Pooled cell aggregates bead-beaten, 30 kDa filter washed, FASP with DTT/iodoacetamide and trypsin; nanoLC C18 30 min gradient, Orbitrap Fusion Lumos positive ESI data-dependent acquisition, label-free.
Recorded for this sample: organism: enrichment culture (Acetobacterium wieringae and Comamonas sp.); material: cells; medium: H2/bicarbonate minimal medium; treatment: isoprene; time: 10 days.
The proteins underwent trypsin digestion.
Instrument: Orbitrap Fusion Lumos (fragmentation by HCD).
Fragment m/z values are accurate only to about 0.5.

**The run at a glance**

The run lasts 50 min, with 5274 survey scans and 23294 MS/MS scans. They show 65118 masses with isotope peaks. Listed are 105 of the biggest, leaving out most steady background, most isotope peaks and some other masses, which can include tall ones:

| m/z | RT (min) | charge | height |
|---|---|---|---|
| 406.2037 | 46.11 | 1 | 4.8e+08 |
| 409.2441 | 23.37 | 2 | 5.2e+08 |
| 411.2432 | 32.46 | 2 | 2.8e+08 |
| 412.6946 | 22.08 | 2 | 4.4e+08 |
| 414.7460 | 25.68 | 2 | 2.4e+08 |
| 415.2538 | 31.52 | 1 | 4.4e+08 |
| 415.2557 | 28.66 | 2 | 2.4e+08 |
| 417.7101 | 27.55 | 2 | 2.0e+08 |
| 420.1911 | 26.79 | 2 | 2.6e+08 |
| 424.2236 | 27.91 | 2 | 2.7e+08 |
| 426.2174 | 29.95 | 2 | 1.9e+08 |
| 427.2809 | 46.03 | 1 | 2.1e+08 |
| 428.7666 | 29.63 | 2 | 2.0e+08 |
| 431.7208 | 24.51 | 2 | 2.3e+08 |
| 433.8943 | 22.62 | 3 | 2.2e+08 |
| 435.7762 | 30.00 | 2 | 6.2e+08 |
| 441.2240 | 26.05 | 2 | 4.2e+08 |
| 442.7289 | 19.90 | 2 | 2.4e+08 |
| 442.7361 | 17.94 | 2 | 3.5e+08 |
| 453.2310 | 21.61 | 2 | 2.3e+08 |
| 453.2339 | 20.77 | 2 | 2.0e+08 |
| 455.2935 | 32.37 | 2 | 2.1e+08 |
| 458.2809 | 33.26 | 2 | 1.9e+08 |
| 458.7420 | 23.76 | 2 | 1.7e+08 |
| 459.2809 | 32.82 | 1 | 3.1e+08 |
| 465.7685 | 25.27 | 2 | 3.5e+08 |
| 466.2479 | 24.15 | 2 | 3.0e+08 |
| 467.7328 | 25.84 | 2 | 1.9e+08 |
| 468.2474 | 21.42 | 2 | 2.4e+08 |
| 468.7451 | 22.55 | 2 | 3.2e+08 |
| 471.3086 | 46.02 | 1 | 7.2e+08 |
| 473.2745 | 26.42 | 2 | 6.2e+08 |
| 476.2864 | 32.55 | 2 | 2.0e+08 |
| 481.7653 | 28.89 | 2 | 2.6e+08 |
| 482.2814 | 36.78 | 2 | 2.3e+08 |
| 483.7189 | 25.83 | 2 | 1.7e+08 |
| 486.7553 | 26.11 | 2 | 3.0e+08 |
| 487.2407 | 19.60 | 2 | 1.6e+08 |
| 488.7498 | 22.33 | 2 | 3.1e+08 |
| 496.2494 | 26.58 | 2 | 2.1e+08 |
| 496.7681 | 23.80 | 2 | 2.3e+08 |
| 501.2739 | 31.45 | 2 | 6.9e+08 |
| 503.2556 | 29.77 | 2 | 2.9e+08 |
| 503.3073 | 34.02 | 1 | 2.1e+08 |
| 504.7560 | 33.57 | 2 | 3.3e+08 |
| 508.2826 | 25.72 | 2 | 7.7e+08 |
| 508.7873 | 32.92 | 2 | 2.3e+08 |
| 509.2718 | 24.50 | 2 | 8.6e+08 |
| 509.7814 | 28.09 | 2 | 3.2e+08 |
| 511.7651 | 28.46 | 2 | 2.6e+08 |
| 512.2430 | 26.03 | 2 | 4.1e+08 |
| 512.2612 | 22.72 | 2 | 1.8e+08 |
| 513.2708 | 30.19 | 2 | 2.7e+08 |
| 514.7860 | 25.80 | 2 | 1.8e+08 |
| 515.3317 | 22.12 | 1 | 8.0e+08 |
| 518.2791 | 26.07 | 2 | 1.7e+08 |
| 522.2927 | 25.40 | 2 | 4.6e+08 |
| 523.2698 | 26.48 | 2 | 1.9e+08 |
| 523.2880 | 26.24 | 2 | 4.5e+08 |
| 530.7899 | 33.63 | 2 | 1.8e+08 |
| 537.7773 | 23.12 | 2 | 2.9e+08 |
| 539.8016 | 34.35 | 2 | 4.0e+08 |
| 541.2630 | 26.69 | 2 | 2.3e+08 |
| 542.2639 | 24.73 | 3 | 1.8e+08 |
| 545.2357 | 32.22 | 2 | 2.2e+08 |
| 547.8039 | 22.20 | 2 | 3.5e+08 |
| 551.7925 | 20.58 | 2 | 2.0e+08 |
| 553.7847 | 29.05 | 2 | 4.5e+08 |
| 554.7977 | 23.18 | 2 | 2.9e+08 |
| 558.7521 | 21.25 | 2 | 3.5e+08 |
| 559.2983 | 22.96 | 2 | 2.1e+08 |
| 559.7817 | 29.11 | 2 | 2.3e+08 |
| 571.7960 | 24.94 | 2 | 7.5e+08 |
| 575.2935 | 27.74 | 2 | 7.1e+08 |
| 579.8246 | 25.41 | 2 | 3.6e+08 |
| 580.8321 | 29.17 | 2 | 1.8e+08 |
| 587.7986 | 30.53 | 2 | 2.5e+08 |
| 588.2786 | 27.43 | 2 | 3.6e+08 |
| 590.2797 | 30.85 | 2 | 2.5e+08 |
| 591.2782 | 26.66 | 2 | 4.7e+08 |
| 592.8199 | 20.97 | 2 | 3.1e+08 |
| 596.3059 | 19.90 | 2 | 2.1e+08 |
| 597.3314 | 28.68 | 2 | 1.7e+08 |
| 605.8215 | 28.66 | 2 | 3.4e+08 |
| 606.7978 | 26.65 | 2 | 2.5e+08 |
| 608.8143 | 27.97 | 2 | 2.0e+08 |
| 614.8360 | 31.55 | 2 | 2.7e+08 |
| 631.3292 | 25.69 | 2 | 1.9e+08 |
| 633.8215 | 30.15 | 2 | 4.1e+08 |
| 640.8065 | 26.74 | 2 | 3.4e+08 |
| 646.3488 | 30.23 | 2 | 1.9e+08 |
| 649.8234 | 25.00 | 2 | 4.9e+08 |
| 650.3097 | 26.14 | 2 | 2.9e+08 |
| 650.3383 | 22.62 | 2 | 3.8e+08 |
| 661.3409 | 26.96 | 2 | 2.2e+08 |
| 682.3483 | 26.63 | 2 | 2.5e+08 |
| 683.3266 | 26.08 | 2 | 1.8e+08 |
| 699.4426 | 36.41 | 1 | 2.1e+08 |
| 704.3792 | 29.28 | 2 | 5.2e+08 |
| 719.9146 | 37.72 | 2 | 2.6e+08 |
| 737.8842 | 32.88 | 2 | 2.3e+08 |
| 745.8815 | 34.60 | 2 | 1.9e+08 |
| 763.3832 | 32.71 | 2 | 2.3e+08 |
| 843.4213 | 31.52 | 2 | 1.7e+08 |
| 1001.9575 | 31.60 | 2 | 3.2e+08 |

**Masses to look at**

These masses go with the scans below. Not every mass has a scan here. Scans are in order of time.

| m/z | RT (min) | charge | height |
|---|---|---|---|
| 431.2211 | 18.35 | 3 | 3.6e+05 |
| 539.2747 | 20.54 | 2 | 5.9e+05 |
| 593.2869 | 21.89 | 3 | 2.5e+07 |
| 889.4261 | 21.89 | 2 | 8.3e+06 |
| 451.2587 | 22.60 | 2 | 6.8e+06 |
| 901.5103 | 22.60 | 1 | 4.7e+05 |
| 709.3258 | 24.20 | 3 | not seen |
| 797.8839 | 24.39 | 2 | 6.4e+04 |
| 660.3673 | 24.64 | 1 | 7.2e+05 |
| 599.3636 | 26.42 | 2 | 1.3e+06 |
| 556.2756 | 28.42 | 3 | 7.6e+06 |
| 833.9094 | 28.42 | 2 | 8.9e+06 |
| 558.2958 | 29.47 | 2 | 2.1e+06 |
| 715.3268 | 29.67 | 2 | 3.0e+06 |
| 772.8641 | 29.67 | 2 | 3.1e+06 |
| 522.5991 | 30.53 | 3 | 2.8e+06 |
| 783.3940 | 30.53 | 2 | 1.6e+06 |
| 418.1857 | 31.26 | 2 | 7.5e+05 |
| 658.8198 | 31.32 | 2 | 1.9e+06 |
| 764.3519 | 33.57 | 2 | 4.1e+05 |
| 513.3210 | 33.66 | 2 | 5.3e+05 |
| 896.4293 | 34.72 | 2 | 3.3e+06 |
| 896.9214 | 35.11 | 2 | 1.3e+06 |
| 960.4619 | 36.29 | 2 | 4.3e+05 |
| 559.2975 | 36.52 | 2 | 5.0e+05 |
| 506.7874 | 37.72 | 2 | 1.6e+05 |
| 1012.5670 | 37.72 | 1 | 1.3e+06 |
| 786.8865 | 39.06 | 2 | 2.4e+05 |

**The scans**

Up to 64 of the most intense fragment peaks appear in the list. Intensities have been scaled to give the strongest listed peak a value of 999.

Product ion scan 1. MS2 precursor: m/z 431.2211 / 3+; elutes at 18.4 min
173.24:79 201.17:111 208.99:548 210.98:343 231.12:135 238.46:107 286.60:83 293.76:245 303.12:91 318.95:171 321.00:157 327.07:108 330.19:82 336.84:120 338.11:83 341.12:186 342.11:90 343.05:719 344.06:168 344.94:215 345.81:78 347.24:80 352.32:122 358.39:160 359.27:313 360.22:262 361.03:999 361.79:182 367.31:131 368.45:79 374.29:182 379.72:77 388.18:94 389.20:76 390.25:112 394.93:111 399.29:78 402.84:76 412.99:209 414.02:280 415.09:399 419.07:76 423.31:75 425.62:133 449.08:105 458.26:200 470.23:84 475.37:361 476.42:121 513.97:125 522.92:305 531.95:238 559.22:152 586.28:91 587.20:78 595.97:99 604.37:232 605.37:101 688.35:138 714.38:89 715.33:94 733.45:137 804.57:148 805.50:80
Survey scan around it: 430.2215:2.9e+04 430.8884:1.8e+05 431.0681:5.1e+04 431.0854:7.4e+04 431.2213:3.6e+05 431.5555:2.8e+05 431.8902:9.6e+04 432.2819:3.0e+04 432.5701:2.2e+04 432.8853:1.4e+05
Leading candidate: TKEEAEETARK
Certainty: 0.99
Peak annotations:
  303.12 y2 or y5²⁺
  344.94 b6²⁺
  359.27 b3
  367.31 y6²⁺
  374.29 y3
  402.84 y7²⁺
  470.23 b4-H2O
  475.37 y4
  476.42 y4 M+1
  522.92 y9-H2O²⁺
  531.95 y9²⁺
  559.22 b5
  595.97 y10²⁺
  604.37 y5
  605.37 y5 M+1
  688.35 b6
  733.45 y6

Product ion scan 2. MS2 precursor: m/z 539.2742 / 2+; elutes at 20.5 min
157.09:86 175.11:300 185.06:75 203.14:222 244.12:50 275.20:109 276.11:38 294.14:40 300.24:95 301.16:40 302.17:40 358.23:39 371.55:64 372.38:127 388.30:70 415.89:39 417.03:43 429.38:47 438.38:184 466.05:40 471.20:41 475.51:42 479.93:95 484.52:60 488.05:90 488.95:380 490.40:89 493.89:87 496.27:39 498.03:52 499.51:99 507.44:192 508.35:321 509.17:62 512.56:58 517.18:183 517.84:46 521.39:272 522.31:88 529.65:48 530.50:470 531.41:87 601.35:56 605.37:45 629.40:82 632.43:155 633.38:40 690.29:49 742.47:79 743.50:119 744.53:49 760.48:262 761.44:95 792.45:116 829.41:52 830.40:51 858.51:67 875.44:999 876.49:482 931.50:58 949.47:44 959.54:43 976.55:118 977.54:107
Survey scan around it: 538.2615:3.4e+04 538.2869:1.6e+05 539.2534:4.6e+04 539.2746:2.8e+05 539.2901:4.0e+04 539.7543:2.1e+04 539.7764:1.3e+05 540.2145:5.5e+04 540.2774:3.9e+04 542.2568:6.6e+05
Leading candidate: TTDQDELKK
Certainty: 0.99
Peak annotations:
  175.11 a2
  185.06 b2-H2O
  203.14 b2
  275.20 y2
  300.24 b3-H2O
  388.30 y3
  438.38 y7²⁺
  479.93 y8-H2O²⁺
  488.95 y8²⁺
  530.50 parent-H2O²⁺
  632.43 y5
  633.38 y5 M+1
  690.29 b6
  742.47 y6-H2O
  743.50 y6-NH3
  744.53 y6-NH3 M+1
  760.48 y6
  761.44 y6 M+1
  858.51 y7-NH3
  875.44 y7
  876.49 y7 M+1
  931.50 b8
  959.54 y8-NH3
  976.55 y8

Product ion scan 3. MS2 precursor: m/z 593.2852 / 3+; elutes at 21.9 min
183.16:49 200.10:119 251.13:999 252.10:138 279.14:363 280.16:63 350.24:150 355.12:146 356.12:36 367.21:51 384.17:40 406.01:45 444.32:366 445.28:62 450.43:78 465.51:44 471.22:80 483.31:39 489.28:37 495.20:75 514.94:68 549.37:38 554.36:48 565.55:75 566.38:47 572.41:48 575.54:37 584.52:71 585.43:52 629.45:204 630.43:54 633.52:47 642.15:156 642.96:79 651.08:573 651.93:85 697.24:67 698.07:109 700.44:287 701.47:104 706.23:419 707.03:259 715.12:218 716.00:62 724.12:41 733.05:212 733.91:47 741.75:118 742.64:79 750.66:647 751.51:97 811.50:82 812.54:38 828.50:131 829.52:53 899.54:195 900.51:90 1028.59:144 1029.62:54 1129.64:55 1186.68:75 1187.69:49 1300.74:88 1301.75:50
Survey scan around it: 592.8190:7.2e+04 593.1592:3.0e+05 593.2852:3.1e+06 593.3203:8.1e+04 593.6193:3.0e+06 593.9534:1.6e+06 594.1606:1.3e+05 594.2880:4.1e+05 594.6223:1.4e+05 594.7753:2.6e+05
Leading candidate: DYAQNGTEAQAGKPAEK
Certainty: 0.99
Peak annotations:
  251.13 a2
  279.14 b2
  350.24 b3
  444.32 y4
  445.28 y4 M+1
  450.43 y9²⁺
  514.94 y10²⁺
  554.36 y5-H2O
  565.55 y11²⁺
  572.41 y5
  575.54 b11²⁺
  629.45 y6
  630.43 y6 M+1
  651.08 y13²⁺
  700.44 y7
  701.47 y7 M+1
  715.12 y14²⁺
  750.66 y15²⁺
  811.50 y8-NH3
  812.54 y8-NH3 M+1
  828.50 y8
  829.52 y8 M+1
  899.54 y9
  900.51 y9 M+1
  1028.59 y10
  1029.62 y10 M+1
  1129.64 y11
  1186.68 y12
  1187.69 y12 M+1
  1300.74 y13
  1301.75 y13 M+1

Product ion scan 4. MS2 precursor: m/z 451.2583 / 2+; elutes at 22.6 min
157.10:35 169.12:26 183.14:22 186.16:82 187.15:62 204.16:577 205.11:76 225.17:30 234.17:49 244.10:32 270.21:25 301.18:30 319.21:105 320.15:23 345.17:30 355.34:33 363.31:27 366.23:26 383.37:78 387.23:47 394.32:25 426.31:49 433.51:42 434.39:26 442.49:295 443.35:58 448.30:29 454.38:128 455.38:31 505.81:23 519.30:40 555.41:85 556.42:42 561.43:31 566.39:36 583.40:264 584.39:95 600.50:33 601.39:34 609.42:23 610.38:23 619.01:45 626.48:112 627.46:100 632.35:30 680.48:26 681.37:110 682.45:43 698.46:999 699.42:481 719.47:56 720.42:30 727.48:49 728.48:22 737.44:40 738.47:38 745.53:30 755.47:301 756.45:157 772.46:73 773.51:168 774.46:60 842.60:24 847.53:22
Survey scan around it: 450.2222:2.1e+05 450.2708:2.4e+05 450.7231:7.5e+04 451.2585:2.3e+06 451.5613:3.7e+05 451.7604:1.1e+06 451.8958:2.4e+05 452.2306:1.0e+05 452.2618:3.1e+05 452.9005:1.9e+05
Leading candidate: RILAEN[+0.9840]GK
Certainty: 0.99
Peak annotations:
  186.16 y2-H2O
  204.16 y2
  270.21 b2
  301.18 y3-H2O
  319.21 y3
  355.34 a3
  366.23 b3-NH3
  383.37 b3
  442.49 parent-H2O²⁺
  448.30 y4
  454.38 b4
  455.38 b4 M+1
  519.30 y5
  555.41 a5
  566.39 b5-NH3
  583.40 b5
  584.39 b5 M+1
  632.35 y6
  680.48 b6-H2O
  681.37 b6-NH3
  682.45 b6-NH3 M+1
  698.46 b6
  699.42 b6 M+1
  737.44 b7-H2O
  745.53 y7
  755.47 b7
  756.45 b7 M+1

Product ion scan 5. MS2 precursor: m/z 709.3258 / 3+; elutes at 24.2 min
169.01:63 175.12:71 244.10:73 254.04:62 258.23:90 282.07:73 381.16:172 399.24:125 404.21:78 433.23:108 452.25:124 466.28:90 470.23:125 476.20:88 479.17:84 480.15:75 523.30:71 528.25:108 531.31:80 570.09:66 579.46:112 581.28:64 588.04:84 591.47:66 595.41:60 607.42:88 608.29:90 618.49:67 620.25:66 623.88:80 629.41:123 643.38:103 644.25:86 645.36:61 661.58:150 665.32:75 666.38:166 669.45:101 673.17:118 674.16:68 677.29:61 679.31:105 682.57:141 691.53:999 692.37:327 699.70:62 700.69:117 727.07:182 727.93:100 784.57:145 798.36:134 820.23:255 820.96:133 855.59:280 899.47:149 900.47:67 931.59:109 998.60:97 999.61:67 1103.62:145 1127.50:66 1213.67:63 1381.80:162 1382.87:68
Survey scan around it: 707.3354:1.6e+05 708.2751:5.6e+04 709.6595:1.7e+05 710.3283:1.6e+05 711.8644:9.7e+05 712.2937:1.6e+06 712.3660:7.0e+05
Leading candidate: EGTEAADAPASQVTHQEGAQ[+0.9840]K
Certainty: 0.90
Peak annotations:
  169.01 b2-H2O
  258.23 y2-H2O
  399.24 b4-H2O
  404.21 y4
  470.23 b5-H2O
  531.31 a6
  607.42 y11²⁺
  661.58 y6
  682.57 y13-H2O²⁺
  691.53 y13²⁺
  727.07 y14²⁺
  784.57 y15²⁺
  798.36 y7
  820.23 y16²⁺
  855.59 y17²⁺
  899.47 y8
  900.47 y8 M+1
  998.60 y9
  999.61 y9 M+1
  1213.67 y11
  1381.80 y13
  1382.87 y13 M+1

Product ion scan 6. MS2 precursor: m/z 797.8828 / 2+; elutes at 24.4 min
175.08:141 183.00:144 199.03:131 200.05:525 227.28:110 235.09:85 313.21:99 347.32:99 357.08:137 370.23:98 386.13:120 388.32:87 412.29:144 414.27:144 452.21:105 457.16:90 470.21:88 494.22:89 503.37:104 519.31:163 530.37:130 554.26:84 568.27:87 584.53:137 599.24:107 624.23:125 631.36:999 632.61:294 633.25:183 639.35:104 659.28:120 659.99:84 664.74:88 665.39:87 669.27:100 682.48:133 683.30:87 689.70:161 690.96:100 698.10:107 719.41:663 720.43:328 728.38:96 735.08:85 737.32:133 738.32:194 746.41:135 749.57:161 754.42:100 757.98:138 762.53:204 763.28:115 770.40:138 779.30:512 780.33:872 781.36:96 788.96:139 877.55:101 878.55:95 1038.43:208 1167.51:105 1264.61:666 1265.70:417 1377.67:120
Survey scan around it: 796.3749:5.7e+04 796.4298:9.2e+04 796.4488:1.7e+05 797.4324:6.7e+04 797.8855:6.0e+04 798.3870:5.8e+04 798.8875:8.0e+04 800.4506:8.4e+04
Leading candidate: unknown

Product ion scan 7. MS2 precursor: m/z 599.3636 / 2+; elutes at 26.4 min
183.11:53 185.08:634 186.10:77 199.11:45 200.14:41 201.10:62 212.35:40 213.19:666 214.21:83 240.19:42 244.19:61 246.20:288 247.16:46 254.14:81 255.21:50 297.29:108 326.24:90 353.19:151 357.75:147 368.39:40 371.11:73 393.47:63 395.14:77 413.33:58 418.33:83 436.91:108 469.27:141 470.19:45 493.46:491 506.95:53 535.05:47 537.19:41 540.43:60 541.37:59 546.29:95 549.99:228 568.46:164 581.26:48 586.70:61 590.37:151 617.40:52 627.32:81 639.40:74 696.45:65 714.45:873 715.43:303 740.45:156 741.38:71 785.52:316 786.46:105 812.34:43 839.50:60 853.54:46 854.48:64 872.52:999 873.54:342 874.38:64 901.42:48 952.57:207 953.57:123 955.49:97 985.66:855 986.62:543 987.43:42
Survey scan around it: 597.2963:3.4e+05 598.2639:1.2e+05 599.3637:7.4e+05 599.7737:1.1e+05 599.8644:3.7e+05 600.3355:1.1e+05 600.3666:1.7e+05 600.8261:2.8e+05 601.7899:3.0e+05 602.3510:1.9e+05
Leading candidate: VIISAPAKGDVK
Certainty: 0.99
Peak annotations:
  185.08 a2
  213.19 b2
  246.20 y2
  326.24 b3
  357.75 y7²⁺
  413.33 b4
  418.33 y4
  436.91 y9²⁺
  493.46 y10²⁺
  546.29 y5
  549.99 y11²⁺
  581.26 b6
  590.37 parent-H2O²⁺
  617.40 y6
  696.45 y7-H2O
  714.45 y7
  715.43 y7 M+1
  785.52 y8
  786.46 y8 M+1
  854.48 y9-H2O
  872.52 y9
  873.54 y9 M+1
  952.57 b10
  953.57 b10 M+1
  985.66 y10
  986.62 y10 M+1

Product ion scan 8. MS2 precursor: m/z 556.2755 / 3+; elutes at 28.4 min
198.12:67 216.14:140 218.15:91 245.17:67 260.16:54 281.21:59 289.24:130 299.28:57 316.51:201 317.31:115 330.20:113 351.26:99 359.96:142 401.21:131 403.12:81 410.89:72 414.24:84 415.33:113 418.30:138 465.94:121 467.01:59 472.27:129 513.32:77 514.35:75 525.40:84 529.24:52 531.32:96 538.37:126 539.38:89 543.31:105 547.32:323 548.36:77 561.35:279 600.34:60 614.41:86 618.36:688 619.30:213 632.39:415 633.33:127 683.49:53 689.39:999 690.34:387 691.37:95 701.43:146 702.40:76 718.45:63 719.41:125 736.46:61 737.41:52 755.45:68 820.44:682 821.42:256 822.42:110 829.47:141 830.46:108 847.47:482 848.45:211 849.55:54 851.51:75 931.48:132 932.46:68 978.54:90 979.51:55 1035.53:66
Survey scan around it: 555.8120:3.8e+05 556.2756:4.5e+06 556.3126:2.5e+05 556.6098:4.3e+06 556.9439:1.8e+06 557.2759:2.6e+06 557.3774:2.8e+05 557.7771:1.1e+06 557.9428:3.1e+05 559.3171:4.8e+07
Leading candidate: KSTPFASQMAAEEAAK
Certainty: 0.99
Peak annotations:
  198.12 b2-H2O
  216.14 b2
  218.15 y2
  281.21 b5²⁺
  289.24 y3
  299.28 b3-H2O
  401.21 y4-NH3
  410.89 y8²⁺
  414.24 b4
  415.33 b8-H2O²⁺
  418.30 y4
  465.94 y9-H2O²⁺
  525.40 b10²⁺
  529.24 y5-H2O
  543.31 b5-H2O
  547.32 y5
  548.36 y5 M+1
  561.35 b5
  600.34 y6-H2O
  614.41 b6-H2O
  618.36 y6
  619.30 y6 M+1
  632.39 b6
  633.33 b6 M+1
  689.39 y7
  690.34 y7 M+1
  701.43 b7-H2O
  719.41 b7
  820.44 y8
  821.42 y8 M+1
  829.47 b8-H2O
  847.47 b8
  848.45 b8 M+1
  931.48 y9-NH3
  932.46 y9-NH3 M+1
  978.54 b9
  979.51 b9 M+1
  1035.53 y10

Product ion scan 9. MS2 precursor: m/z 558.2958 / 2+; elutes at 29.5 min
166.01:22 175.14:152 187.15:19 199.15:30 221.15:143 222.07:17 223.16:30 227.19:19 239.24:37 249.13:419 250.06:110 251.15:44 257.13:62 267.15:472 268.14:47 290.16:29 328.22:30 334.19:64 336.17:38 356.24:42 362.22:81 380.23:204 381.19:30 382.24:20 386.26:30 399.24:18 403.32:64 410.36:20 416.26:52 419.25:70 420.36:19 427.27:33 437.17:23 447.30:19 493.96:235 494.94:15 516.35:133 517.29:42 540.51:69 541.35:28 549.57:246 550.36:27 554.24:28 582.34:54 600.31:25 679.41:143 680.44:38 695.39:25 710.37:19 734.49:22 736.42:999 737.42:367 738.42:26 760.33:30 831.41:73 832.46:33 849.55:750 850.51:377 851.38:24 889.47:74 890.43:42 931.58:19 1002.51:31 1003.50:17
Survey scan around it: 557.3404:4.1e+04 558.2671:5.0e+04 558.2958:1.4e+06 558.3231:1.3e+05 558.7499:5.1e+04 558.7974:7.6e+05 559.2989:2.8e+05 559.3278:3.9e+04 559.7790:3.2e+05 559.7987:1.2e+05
Leading candidate: EHIGYIIDR
Certainty: 0.99
Peak annotations:
  175.14 y1
  239.24 a2
  249.13 b2-H2O
  267.15 b2
  290.16 y2
  362.22 b3-H2O
  380.23 b3
  381.19 b3 M+1
  386.26 y3-NH3
  403.32 y3
  419.25 b4-H2O
  420.36 b4-H2O M+1
  437.17 b4
  493.96 y8²⁺
  516.35 y4
  517.29 y4 M+1
  549.57 parent-H2O²⁺
  582.34 b5-H2O
  600.31 b5
  679.41 y5
  680.44 y5 M+1
  695.39 b6-H2O
  736.42 y6
  737.42 y6 M+1
  831.41 y7-H2O
  849.55 y7
  850.51 y7 M+1

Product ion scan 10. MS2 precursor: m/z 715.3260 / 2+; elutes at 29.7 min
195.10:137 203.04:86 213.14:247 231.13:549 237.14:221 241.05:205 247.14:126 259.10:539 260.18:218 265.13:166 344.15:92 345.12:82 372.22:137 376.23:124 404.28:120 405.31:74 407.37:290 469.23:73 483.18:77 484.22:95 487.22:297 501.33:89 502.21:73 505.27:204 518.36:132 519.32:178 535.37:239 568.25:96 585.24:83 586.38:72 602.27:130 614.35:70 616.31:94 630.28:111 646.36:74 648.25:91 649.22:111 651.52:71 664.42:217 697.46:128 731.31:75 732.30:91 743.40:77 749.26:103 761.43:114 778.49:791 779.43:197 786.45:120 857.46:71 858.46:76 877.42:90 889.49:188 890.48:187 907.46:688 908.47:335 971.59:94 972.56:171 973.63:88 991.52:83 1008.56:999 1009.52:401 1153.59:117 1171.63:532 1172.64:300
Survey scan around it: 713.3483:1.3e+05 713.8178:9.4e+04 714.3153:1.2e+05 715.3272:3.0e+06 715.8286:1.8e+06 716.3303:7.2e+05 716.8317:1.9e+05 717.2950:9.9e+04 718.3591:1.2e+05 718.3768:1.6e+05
Leading candidate: EEYTENEQFIK
Certainty: 0.99
Peak annotations:
  231.13 a2
  241.05 b2-H2O
  259.10 b2
  404.28 b3-H2O
  407.37 y3
  505.27 b4-H2O
  518.36 y4-NH3
  535.37 y4
  646.36 y5-H2O
  664.42 y5
  749.26 b6-NH3
  761.43 y6-NH3
  778.49 y6
  779.43 y6 M+1
  877.42 b7-H2O
  889.49 y7-H2O
  907.46 y7
  908.47 y7 M+1
  991.52 y8-NH3
  1008.56 y8
  1009.52 y8 M+1
  1171.63 y9
  1172.64 y9 M+1

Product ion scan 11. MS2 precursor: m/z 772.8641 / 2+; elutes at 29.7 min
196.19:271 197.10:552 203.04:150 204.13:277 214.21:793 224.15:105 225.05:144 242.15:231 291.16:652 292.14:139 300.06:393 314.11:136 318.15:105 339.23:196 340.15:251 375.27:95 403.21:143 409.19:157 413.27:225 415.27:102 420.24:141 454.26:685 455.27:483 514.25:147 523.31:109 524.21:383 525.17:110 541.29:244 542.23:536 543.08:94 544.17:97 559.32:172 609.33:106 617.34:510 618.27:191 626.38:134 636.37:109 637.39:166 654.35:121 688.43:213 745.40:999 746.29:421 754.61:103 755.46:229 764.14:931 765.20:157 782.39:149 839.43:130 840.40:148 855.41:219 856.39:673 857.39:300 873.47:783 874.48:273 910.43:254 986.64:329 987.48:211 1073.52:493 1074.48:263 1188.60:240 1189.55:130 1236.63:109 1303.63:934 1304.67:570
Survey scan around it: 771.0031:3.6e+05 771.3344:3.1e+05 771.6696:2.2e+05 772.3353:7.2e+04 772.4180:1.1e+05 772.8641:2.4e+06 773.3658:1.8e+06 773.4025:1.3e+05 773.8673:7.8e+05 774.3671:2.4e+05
Leading candidate: QIDDSIQGAYYSGK
Certainty: 0.99
Peak annotations:
  204.13 y2
  214.21 a2
  224.15 b2-H2O
  242.15 b2
  291.16 y3
  339.23 b3-H2O
  340.15 b3-NH3
  454.26 y4
  541.29 b5-H2O
  542.23 b5-NH3
  543.08 b5-NH3 M+1
  559.32 b5
  617.34 y5
  618.27 y5 M+1
  654.35 b6-H2O
  688.43 y6
  745.40 y7
  746.29 y7 M+1
  764.14 parent-H2O²⁺
  782.39 b7-H2O
  839.43 b8-H2O
  840.40 b8-NH3
  855.41 y8-H2O
  873.47 y8
  874.48 y8 M+1
  910.43 b9-H2O
  986.64 y9
  987.48 y9 M+1
  1073.52 y10
  1188.60 y11
  1189.55 y11 M+1
  1236.63 b11-H2O
  1303.63 y12
  1304.67 y12 M+1

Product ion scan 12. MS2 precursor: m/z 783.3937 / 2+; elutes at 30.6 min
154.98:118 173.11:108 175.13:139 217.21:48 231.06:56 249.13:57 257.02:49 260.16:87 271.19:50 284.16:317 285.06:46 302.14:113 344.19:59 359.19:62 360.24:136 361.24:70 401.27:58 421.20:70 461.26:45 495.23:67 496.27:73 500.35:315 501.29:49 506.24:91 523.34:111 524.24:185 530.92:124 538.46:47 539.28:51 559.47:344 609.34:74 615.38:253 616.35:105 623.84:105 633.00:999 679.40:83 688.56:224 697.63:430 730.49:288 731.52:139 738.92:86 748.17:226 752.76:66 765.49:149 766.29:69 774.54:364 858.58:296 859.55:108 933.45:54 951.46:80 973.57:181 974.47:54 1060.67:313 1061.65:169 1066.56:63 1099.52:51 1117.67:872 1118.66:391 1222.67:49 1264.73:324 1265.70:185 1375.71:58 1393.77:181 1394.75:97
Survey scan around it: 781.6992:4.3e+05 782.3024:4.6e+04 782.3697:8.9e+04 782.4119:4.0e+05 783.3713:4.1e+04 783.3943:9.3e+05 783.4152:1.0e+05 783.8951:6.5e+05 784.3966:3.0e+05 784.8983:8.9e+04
Leading candidate: ATEFGSDKDDVLIR
Certainty: 0.99
Peak annotations:
  173.11 b2
  175.13 y1
  271.19 y2-NH3
  284.16 b3-H2O
  302.14 b3
  401.27 y3
  421.20 a4
  500.35 y4
  501.29 y4 M+1
  506.24 b5
  530.92 y9²⁺
  559.47 y10²⁺
  615.38 y5
  616.35 y5 M+1
  633.00 y11²⁺
  688.56 y12-H2O²⁺
  697.63 y12²⁺
  730.49 y6
  731.52 y6 M+1
  738.92 y13-H2O²⁺
  748.17 y13²⁺
  774.54 parent-H2O²⁺
  858.58 y7
  859.55 y7 M+1
  933.45 b9-H2O
  951.46 b9
  973.57 y8
  974.47 y8 M+1
  1060.67 y9
  1061.65 y9 M+1
  1066.56 b10
  1099.52 y10-H2O
  1117.67 y10
  1118.66 y10 M+1
  1264.73 y11
  1265.70 y11 M+1
  1375.71 y12-H2O
  1393.77 y12
  1394.75 y12 M+1

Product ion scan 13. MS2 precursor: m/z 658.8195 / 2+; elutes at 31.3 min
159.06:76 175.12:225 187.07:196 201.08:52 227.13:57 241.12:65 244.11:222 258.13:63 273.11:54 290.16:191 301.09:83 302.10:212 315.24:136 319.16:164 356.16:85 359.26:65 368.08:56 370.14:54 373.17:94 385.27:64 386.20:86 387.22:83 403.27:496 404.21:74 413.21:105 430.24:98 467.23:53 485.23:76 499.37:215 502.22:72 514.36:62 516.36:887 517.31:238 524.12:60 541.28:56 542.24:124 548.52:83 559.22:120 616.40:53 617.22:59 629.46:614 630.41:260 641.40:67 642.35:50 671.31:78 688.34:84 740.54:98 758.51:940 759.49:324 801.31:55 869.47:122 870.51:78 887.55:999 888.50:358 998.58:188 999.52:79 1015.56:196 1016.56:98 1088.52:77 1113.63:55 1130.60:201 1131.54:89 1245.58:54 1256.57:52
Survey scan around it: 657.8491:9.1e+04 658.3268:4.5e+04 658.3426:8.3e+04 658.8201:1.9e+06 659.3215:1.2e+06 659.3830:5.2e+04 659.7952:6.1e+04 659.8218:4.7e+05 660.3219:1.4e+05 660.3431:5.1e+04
Leading candidate: ADDQEEIILDR
Certainty: 0.99
Peak annotations:
  159.06 a2
  175.12 y1
  187.07 b2
  273.11 y2-NH3
  290.16 y2
  302.10 b3
  315.24 y5²⁺
  385.27 y3-H2O
  386.20 y3-NH3
  403.27 y3
  404.21 y3 M+1
  413.21 b4-NH3
  430.24 b4
  499.37 y4-NH3 or y8-H2O²⁺
  516.36 y4
  517.31 y4 M+1
  541.28 b5-H2O
  542.24 b5-NH3
  559.22 b5
  629.46 y5
  630.41 y5 M+1
  671.31 b6-NH3
  688.34 b6
  740.54 y6-H2O
  758.51 y6
  759.49 y6 M+1
  801.31 b7
  869.47 y7-H2O
  887.55 y7
  888.50 y7 M+1
  998.58 y8-NH3
  1015.56 y8
  1016.56 y8 M+1
  1113.63 y9-NH3
  1130.60 y9
  1131.54 y9 M+1
  1245.58 y10

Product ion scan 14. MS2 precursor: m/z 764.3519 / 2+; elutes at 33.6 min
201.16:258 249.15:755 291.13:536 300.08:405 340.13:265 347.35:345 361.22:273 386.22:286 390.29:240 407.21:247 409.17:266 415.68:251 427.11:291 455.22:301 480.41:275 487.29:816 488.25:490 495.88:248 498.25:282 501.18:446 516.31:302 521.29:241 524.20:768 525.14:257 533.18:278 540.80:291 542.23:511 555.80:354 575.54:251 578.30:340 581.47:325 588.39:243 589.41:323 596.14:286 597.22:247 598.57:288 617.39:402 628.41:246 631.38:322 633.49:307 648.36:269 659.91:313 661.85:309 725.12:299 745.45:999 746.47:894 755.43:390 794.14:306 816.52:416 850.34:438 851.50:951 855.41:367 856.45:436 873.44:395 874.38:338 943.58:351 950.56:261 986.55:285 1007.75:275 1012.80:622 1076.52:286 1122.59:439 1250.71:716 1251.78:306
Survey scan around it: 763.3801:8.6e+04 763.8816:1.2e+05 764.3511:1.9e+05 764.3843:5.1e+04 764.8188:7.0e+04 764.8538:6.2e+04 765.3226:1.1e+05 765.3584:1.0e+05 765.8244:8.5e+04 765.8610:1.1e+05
Relative to scan 11, this peptide measures about 17.02 Da lighter. Recurring here: that scan's y3, y5, y7, y8 and y9. Moved by the same mass: scan 11's b5 to 542.23.
Leading candidate: [-17.0265]-QIDDSIQGAYYSGK
Certainty: 0.99
Peak annotations:
  291.13 y3
  340.13 b3
  427.11 a4
  455.22 b4
  524.20 b5-H2O
  542.23 b5
  617.39 y5
  745.45 y7
  755.43 parent-H2O²⁺
  873.44 y8
  986.55 y9

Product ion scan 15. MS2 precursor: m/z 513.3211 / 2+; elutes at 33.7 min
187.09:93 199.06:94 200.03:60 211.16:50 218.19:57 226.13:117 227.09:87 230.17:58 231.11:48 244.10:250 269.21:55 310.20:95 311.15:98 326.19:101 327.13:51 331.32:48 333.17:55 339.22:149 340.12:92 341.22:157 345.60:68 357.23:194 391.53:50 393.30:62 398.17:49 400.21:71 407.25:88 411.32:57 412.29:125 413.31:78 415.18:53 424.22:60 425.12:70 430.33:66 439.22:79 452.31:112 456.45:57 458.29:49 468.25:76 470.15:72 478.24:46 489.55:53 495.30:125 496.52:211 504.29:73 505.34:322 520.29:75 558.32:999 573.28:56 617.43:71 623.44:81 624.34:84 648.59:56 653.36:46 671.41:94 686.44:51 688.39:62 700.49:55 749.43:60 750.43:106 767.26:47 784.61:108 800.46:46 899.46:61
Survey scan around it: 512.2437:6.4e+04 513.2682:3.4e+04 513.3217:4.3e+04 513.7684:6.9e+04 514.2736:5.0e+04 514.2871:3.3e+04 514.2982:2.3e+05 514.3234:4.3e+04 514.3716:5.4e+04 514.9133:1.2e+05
Leading candidate: no confident match

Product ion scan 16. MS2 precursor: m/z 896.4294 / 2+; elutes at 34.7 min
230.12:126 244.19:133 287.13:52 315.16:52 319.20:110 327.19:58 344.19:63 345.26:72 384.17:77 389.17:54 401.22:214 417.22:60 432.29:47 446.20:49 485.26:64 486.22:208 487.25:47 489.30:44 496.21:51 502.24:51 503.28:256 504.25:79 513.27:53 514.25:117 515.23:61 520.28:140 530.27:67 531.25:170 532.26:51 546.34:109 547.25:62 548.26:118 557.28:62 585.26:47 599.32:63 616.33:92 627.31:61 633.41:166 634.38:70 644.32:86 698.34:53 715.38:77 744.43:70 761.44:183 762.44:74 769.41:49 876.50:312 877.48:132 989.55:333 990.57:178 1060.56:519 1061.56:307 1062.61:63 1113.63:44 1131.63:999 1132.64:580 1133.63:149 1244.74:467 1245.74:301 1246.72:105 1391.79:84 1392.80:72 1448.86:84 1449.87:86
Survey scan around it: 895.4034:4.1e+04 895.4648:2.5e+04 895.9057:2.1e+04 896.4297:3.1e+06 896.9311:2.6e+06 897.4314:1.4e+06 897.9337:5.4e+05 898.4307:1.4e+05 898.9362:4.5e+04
Leading candidate: NDNGFIAALDQSGGSTPK
Certainty: 0.99
Peak annotations:
  230.12 b2
  244.19 y2
  327.19 b3-NH3
  344.19 b3
  345.26 y3
  384.17 b4-NH3
  401.22 b4
  432.29 y4
  489.30 y5
  520.28 a5
  530.27 b5-H2O
  531.25 b5-NH3
  532.26 b5-NH3 M+1
  546.34 y6
  548.26 b5
  616.33 y7-NH3
  633.41 y7
  634.38 y7 M+1
  644.32 b6-NH3
  715.38 b7-NH3
  744.43 y8-NH3
  761.44 y8
  762.44 y8 M+1
  876.50 y9
  877.48 y9 M+1
  989.55 y10
  990.57 y10 M+1
  1060.56 y11
  1061.56 y11 M+1
  1113.63 y12-H2O
  1131.63 y12
  1132.64 y12 M+1
  1244.74 y13
  1245.74 y13 M+1
  1391.79 y14
  1392.80 y14 M+1
  1448.86 y15
  1449.87 y15 M+1

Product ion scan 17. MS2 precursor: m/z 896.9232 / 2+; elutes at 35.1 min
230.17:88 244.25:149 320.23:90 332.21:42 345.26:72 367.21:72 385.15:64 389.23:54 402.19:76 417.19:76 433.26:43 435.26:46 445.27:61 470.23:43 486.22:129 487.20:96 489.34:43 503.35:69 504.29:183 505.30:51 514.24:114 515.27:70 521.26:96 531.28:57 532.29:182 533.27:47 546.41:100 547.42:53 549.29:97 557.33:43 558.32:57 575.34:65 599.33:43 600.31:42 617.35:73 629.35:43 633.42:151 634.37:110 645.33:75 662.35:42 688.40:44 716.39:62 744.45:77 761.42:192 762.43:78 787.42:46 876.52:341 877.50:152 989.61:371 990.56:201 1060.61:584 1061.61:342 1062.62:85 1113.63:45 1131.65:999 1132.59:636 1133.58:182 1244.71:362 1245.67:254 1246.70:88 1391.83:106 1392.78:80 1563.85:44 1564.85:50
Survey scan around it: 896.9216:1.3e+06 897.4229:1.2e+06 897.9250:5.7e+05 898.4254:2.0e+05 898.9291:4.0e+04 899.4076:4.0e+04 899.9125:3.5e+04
Relative to scan 16, this peptide measures about 0.99 Da heavier. Recurring here: scan 16's y7, y8, y9, y10, y11, y12, y13 and y14.
Leading candidate: NDN[+0.9840]GFIAALDQSGGSTPK
Certainty: 0.95
Peak annotations:
  230.17 b2
  244.25 y2
  385.15 b4-NH3
  402.19 b4
  489.34 y5
  521.26 a5
  531.28 b5-H2O
  532.29 b5-NH3
  533.27 b5-NH3 M+1
  546.41 y6
  549.29 b5
  557.33 y12-H2O²⁺
  633.42 y7
  645.33 b6-NH3
  662.35 b6
  716.39 b7-NH3
  744.45 y8-NH3
  761.42 y8
  762.43 y8 M+1
  787.42 b8-NH3
  876.52 y9
  877.50 y9 M+1
  989.61 y10
  990.56 y10 M+1
  1060.61 y11
  1061.61 y11 M+1
  1113.63 y12-H2O
  1131.65 y12
  1132.59 y12 M+1
  1244.71 y13
  1245.67 y13 M+1
  1391.83 y14
  1392.78 y14 M+1
  1563.85 y16
  1564.85 y16 M+1

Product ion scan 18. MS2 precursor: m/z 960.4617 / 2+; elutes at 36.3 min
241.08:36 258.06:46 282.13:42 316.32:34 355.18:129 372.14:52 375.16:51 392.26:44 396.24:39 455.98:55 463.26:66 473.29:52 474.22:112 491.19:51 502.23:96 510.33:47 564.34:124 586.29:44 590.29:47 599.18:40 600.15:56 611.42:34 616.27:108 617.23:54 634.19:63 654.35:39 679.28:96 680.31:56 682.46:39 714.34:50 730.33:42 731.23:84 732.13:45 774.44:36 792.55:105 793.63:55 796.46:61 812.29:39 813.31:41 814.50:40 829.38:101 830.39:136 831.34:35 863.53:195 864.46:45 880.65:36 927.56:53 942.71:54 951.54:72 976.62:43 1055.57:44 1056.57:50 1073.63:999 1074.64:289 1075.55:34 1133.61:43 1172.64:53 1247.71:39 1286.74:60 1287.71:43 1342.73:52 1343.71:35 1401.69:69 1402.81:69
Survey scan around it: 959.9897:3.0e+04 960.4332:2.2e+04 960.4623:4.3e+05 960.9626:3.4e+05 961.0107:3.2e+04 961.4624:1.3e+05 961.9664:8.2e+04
Leading candidate: QENFDNVPIALDTANMK
Certainty: 0.99
Peak annotations:
  241.08 b2-NH3
  258.06 b2
  355.18 b3-NH3
  372.14 b3
  375.16 y3-NH3
  392.26 y3
  463.26 y4
  491.19 a4
  502.23 b4-NH3
  564.34 y5
  616.27 b5-H2O
  634.19 b5
  679.28 y6
  680.31 y6 M+1
  730.33 b6-H2O
  731.23 b6-NH3
  732.13 b6-NH3 M+1
  774.44 y7-H2O
  792.55 y7
  793.63 y7 M+1
  829.38 b7-H2O
  830.39 b7-NH3
  831.34 b7-NH3 M+1
  863.53 y8
  864.46 y8 M+1
  951.54 parent-H2O²⁺
  976.62 y9
  1055.57 y10-H2O
  1056.57 y10-NH3
  1073.63 y10
  1074.64 y10 M+1
  1172.64 y11
  1286.74 y12
  1287.71 y12 M+1
  1401.69 y13
  1402.81 y13 M+1

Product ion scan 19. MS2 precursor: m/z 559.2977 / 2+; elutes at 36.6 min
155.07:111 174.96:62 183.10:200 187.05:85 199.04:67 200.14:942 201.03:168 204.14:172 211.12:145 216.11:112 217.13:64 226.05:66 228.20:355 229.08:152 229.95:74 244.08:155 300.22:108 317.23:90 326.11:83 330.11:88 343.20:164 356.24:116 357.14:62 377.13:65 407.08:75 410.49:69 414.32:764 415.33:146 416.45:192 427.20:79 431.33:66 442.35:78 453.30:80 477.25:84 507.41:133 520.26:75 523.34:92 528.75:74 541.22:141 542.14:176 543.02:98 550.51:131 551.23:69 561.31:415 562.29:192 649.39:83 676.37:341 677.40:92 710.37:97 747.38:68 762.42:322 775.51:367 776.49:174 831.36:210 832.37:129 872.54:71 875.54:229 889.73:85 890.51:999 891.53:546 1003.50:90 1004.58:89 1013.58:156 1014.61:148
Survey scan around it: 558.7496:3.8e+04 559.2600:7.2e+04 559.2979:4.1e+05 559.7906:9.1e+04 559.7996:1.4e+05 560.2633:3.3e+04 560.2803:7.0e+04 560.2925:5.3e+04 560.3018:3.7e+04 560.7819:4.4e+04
Leading candidate: NLDVDFPLGK
Certainty: 0.99
Peak annotations:
  200.14 a2
  204.14 y2
  211.12 b2-NH3
  228.20 b2
  300.22 y3-NH3
  317.23 y3
  326.11 b3-NH3
  343.20 b3
  414.32 y4
  415.33 y4 M+1
  442.35 b4
  550.51 parent-H2O²⁺
  561.31 y5
  562.29 y5 M+1
  676.37 y6
  677.40 y6 M+1
  775.51 y7
  776.49 y7 M+1
  872.54 y8-H2O
  890.51 y8
  891.53 y8 M+1
  1003.50 y9

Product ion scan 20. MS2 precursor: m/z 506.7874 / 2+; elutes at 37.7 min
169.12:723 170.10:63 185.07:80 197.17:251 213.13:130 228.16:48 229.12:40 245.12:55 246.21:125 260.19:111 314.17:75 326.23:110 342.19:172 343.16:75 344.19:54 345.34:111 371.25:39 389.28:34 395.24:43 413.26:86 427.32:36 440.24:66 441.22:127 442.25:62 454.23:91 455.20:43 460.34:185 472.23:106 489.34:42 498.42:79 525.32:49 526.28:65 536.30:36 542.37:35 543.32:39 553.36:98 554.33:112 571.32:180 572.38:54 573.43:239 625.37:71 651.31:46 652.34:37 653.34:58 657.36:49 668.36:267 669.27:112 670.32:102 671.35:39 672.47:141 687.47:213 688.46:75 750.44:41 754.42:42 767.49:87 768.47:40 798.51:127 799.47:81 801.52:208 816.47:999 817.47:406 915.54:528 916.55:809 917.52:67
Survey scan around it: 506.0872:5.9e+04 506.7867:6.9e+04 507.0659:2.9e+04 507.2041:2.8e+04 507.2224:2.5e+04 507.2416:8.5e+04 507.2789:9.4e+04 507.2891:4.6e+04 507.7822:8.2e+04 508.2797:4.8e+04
Leading candidate: PVENLDVVK
Certainty: 0.99
Peak annotations:
  169.12 a2
  197.17 b2
  228.16 y2-H2O
  246.21 y2
  326.23 b3
  345.34 y3
  440.24 b4
  460.34 y4
  525.32 a5
  536.30 b5-NH3
  553.36 b5
  573.43 y5
  651.31 b6-NH3
  668.36 b6
  669.27 b6 M+1
  687.47 y6
  688.46 y6 M+1
  750.44 b7-NH3
  767.49 b7
  768.47 b7 M+1
  798.51 y7-H2O
  816.47 y7
  817.47 y7 M+1
  915.54 y8

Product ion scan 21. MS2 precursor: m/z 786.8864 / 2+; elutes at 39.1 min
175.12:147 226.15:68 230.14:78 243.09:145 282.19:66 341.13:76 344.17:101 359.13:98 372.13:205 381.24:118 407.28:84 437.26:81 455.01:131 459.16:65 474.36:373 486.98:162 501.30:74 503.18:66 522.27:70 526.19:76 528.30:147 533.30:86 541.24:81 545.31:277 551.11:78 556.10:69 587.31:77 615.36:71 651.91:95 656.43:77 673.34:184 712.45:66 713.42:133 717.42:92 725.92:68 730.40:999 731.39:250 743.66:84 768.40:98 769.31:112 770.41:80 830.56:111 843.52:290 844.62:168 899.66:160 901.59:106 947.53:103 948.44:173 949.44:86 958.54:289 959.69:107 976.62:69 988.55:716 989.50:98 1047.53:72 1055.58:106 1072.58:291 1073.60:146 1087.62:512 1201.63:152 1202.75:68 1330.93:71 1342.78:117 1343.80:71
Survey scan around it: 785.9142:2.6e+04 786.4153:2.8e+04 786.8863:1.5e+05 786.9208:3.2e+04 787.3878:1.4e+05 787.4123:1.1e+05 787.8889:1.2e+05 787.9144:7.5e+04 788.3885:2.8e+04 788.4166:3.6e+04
Leading candidate: [-17.0265]-QFLENDLGQAGLER
Certainty: 0.99
Peak annotations:
  175.12 y1
  344.17 a3
  372.13 b3
  474.36 y4
  501.30 b4
  528.30 y5-NH3
  545.31 y5
  587.31 a5
  615.36 b5
  656.43 y6-NH3
  673.34 y6
  713.42 b6-NH3 or y7-NH3
  730.40 y7
  731.39 y7 M+1
  843.52 y8
  844.62 y8 M+1
  958.54 y9
  959.69 y9 M+1
  1055.58 y10-NH3
  1072.58 y10
  1073.60 y10 M+1
  1201.63 y11
  1202.75 y11 M+1

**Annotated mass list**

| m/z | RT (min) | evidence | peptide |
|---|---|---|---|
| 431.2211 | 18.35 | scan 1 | TKEEAEETARK |
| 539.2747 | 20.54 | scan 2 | TTDQDELKK |
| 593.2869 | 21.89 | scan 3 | DYAQNGTEAQAGKPAEK |
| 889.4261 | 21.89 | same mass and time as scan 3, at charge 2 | DYAQNGTEAQAGKPAEK |
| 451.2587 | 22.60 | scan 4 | RILAEN[+0.9840]GK |
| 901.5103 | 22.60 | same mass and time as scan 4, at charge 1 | RILAEN[+0.9840]GK |
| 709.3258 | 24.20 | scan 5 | EGTEAADAPASQVTHQEGAQ[+0.9840]K |
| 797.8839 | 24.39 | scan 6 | unlabelled |
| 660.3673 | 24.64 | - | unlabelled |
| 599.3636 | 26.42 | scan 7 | VIISAPAKGDVK |
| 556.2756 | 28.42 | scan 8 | KSTPFASQMAAEEAAK |
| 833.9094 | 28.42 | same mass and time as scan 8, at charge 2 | KSTPFASQMAAEEAAK |
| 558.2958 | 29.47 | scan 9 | EHIGYIIDR |
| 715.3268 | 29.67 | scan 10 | EEYTENEQFIK |
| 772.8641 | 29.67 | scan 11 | QIDDSIQGAYYSGK |
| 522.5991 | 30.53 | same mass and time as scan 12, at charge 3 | ATEFGSDKDDVLIR |
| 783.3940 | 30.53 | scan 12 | ATEFGSDKDDVLIR |
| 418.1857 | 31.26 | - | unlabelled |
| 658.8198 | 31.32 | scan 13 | ADDQEEIILDR |
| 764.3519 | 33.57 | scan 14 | [-17.0265]-QIDDSIQGAYYSGK |
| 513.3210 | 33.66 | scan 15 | unlabelled |
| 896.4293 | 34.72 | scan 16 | NDNGFIAALDQSGGSTPK |
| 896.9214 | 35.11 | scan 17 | NDN[+0.9840]GFIAALDQSGGSTPK |
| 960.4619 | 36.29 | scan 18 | QENFDNVPIALDTANMK |
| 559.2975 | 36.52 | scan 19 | NLDVDFPLGK |
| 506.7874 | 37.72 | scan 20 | PVENLDVVK |
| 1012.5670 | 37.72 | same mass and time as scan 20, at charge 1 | PVENLDVVK |
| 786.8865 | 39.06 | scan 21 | [-17.0265]-QFLENDLGQAGLER |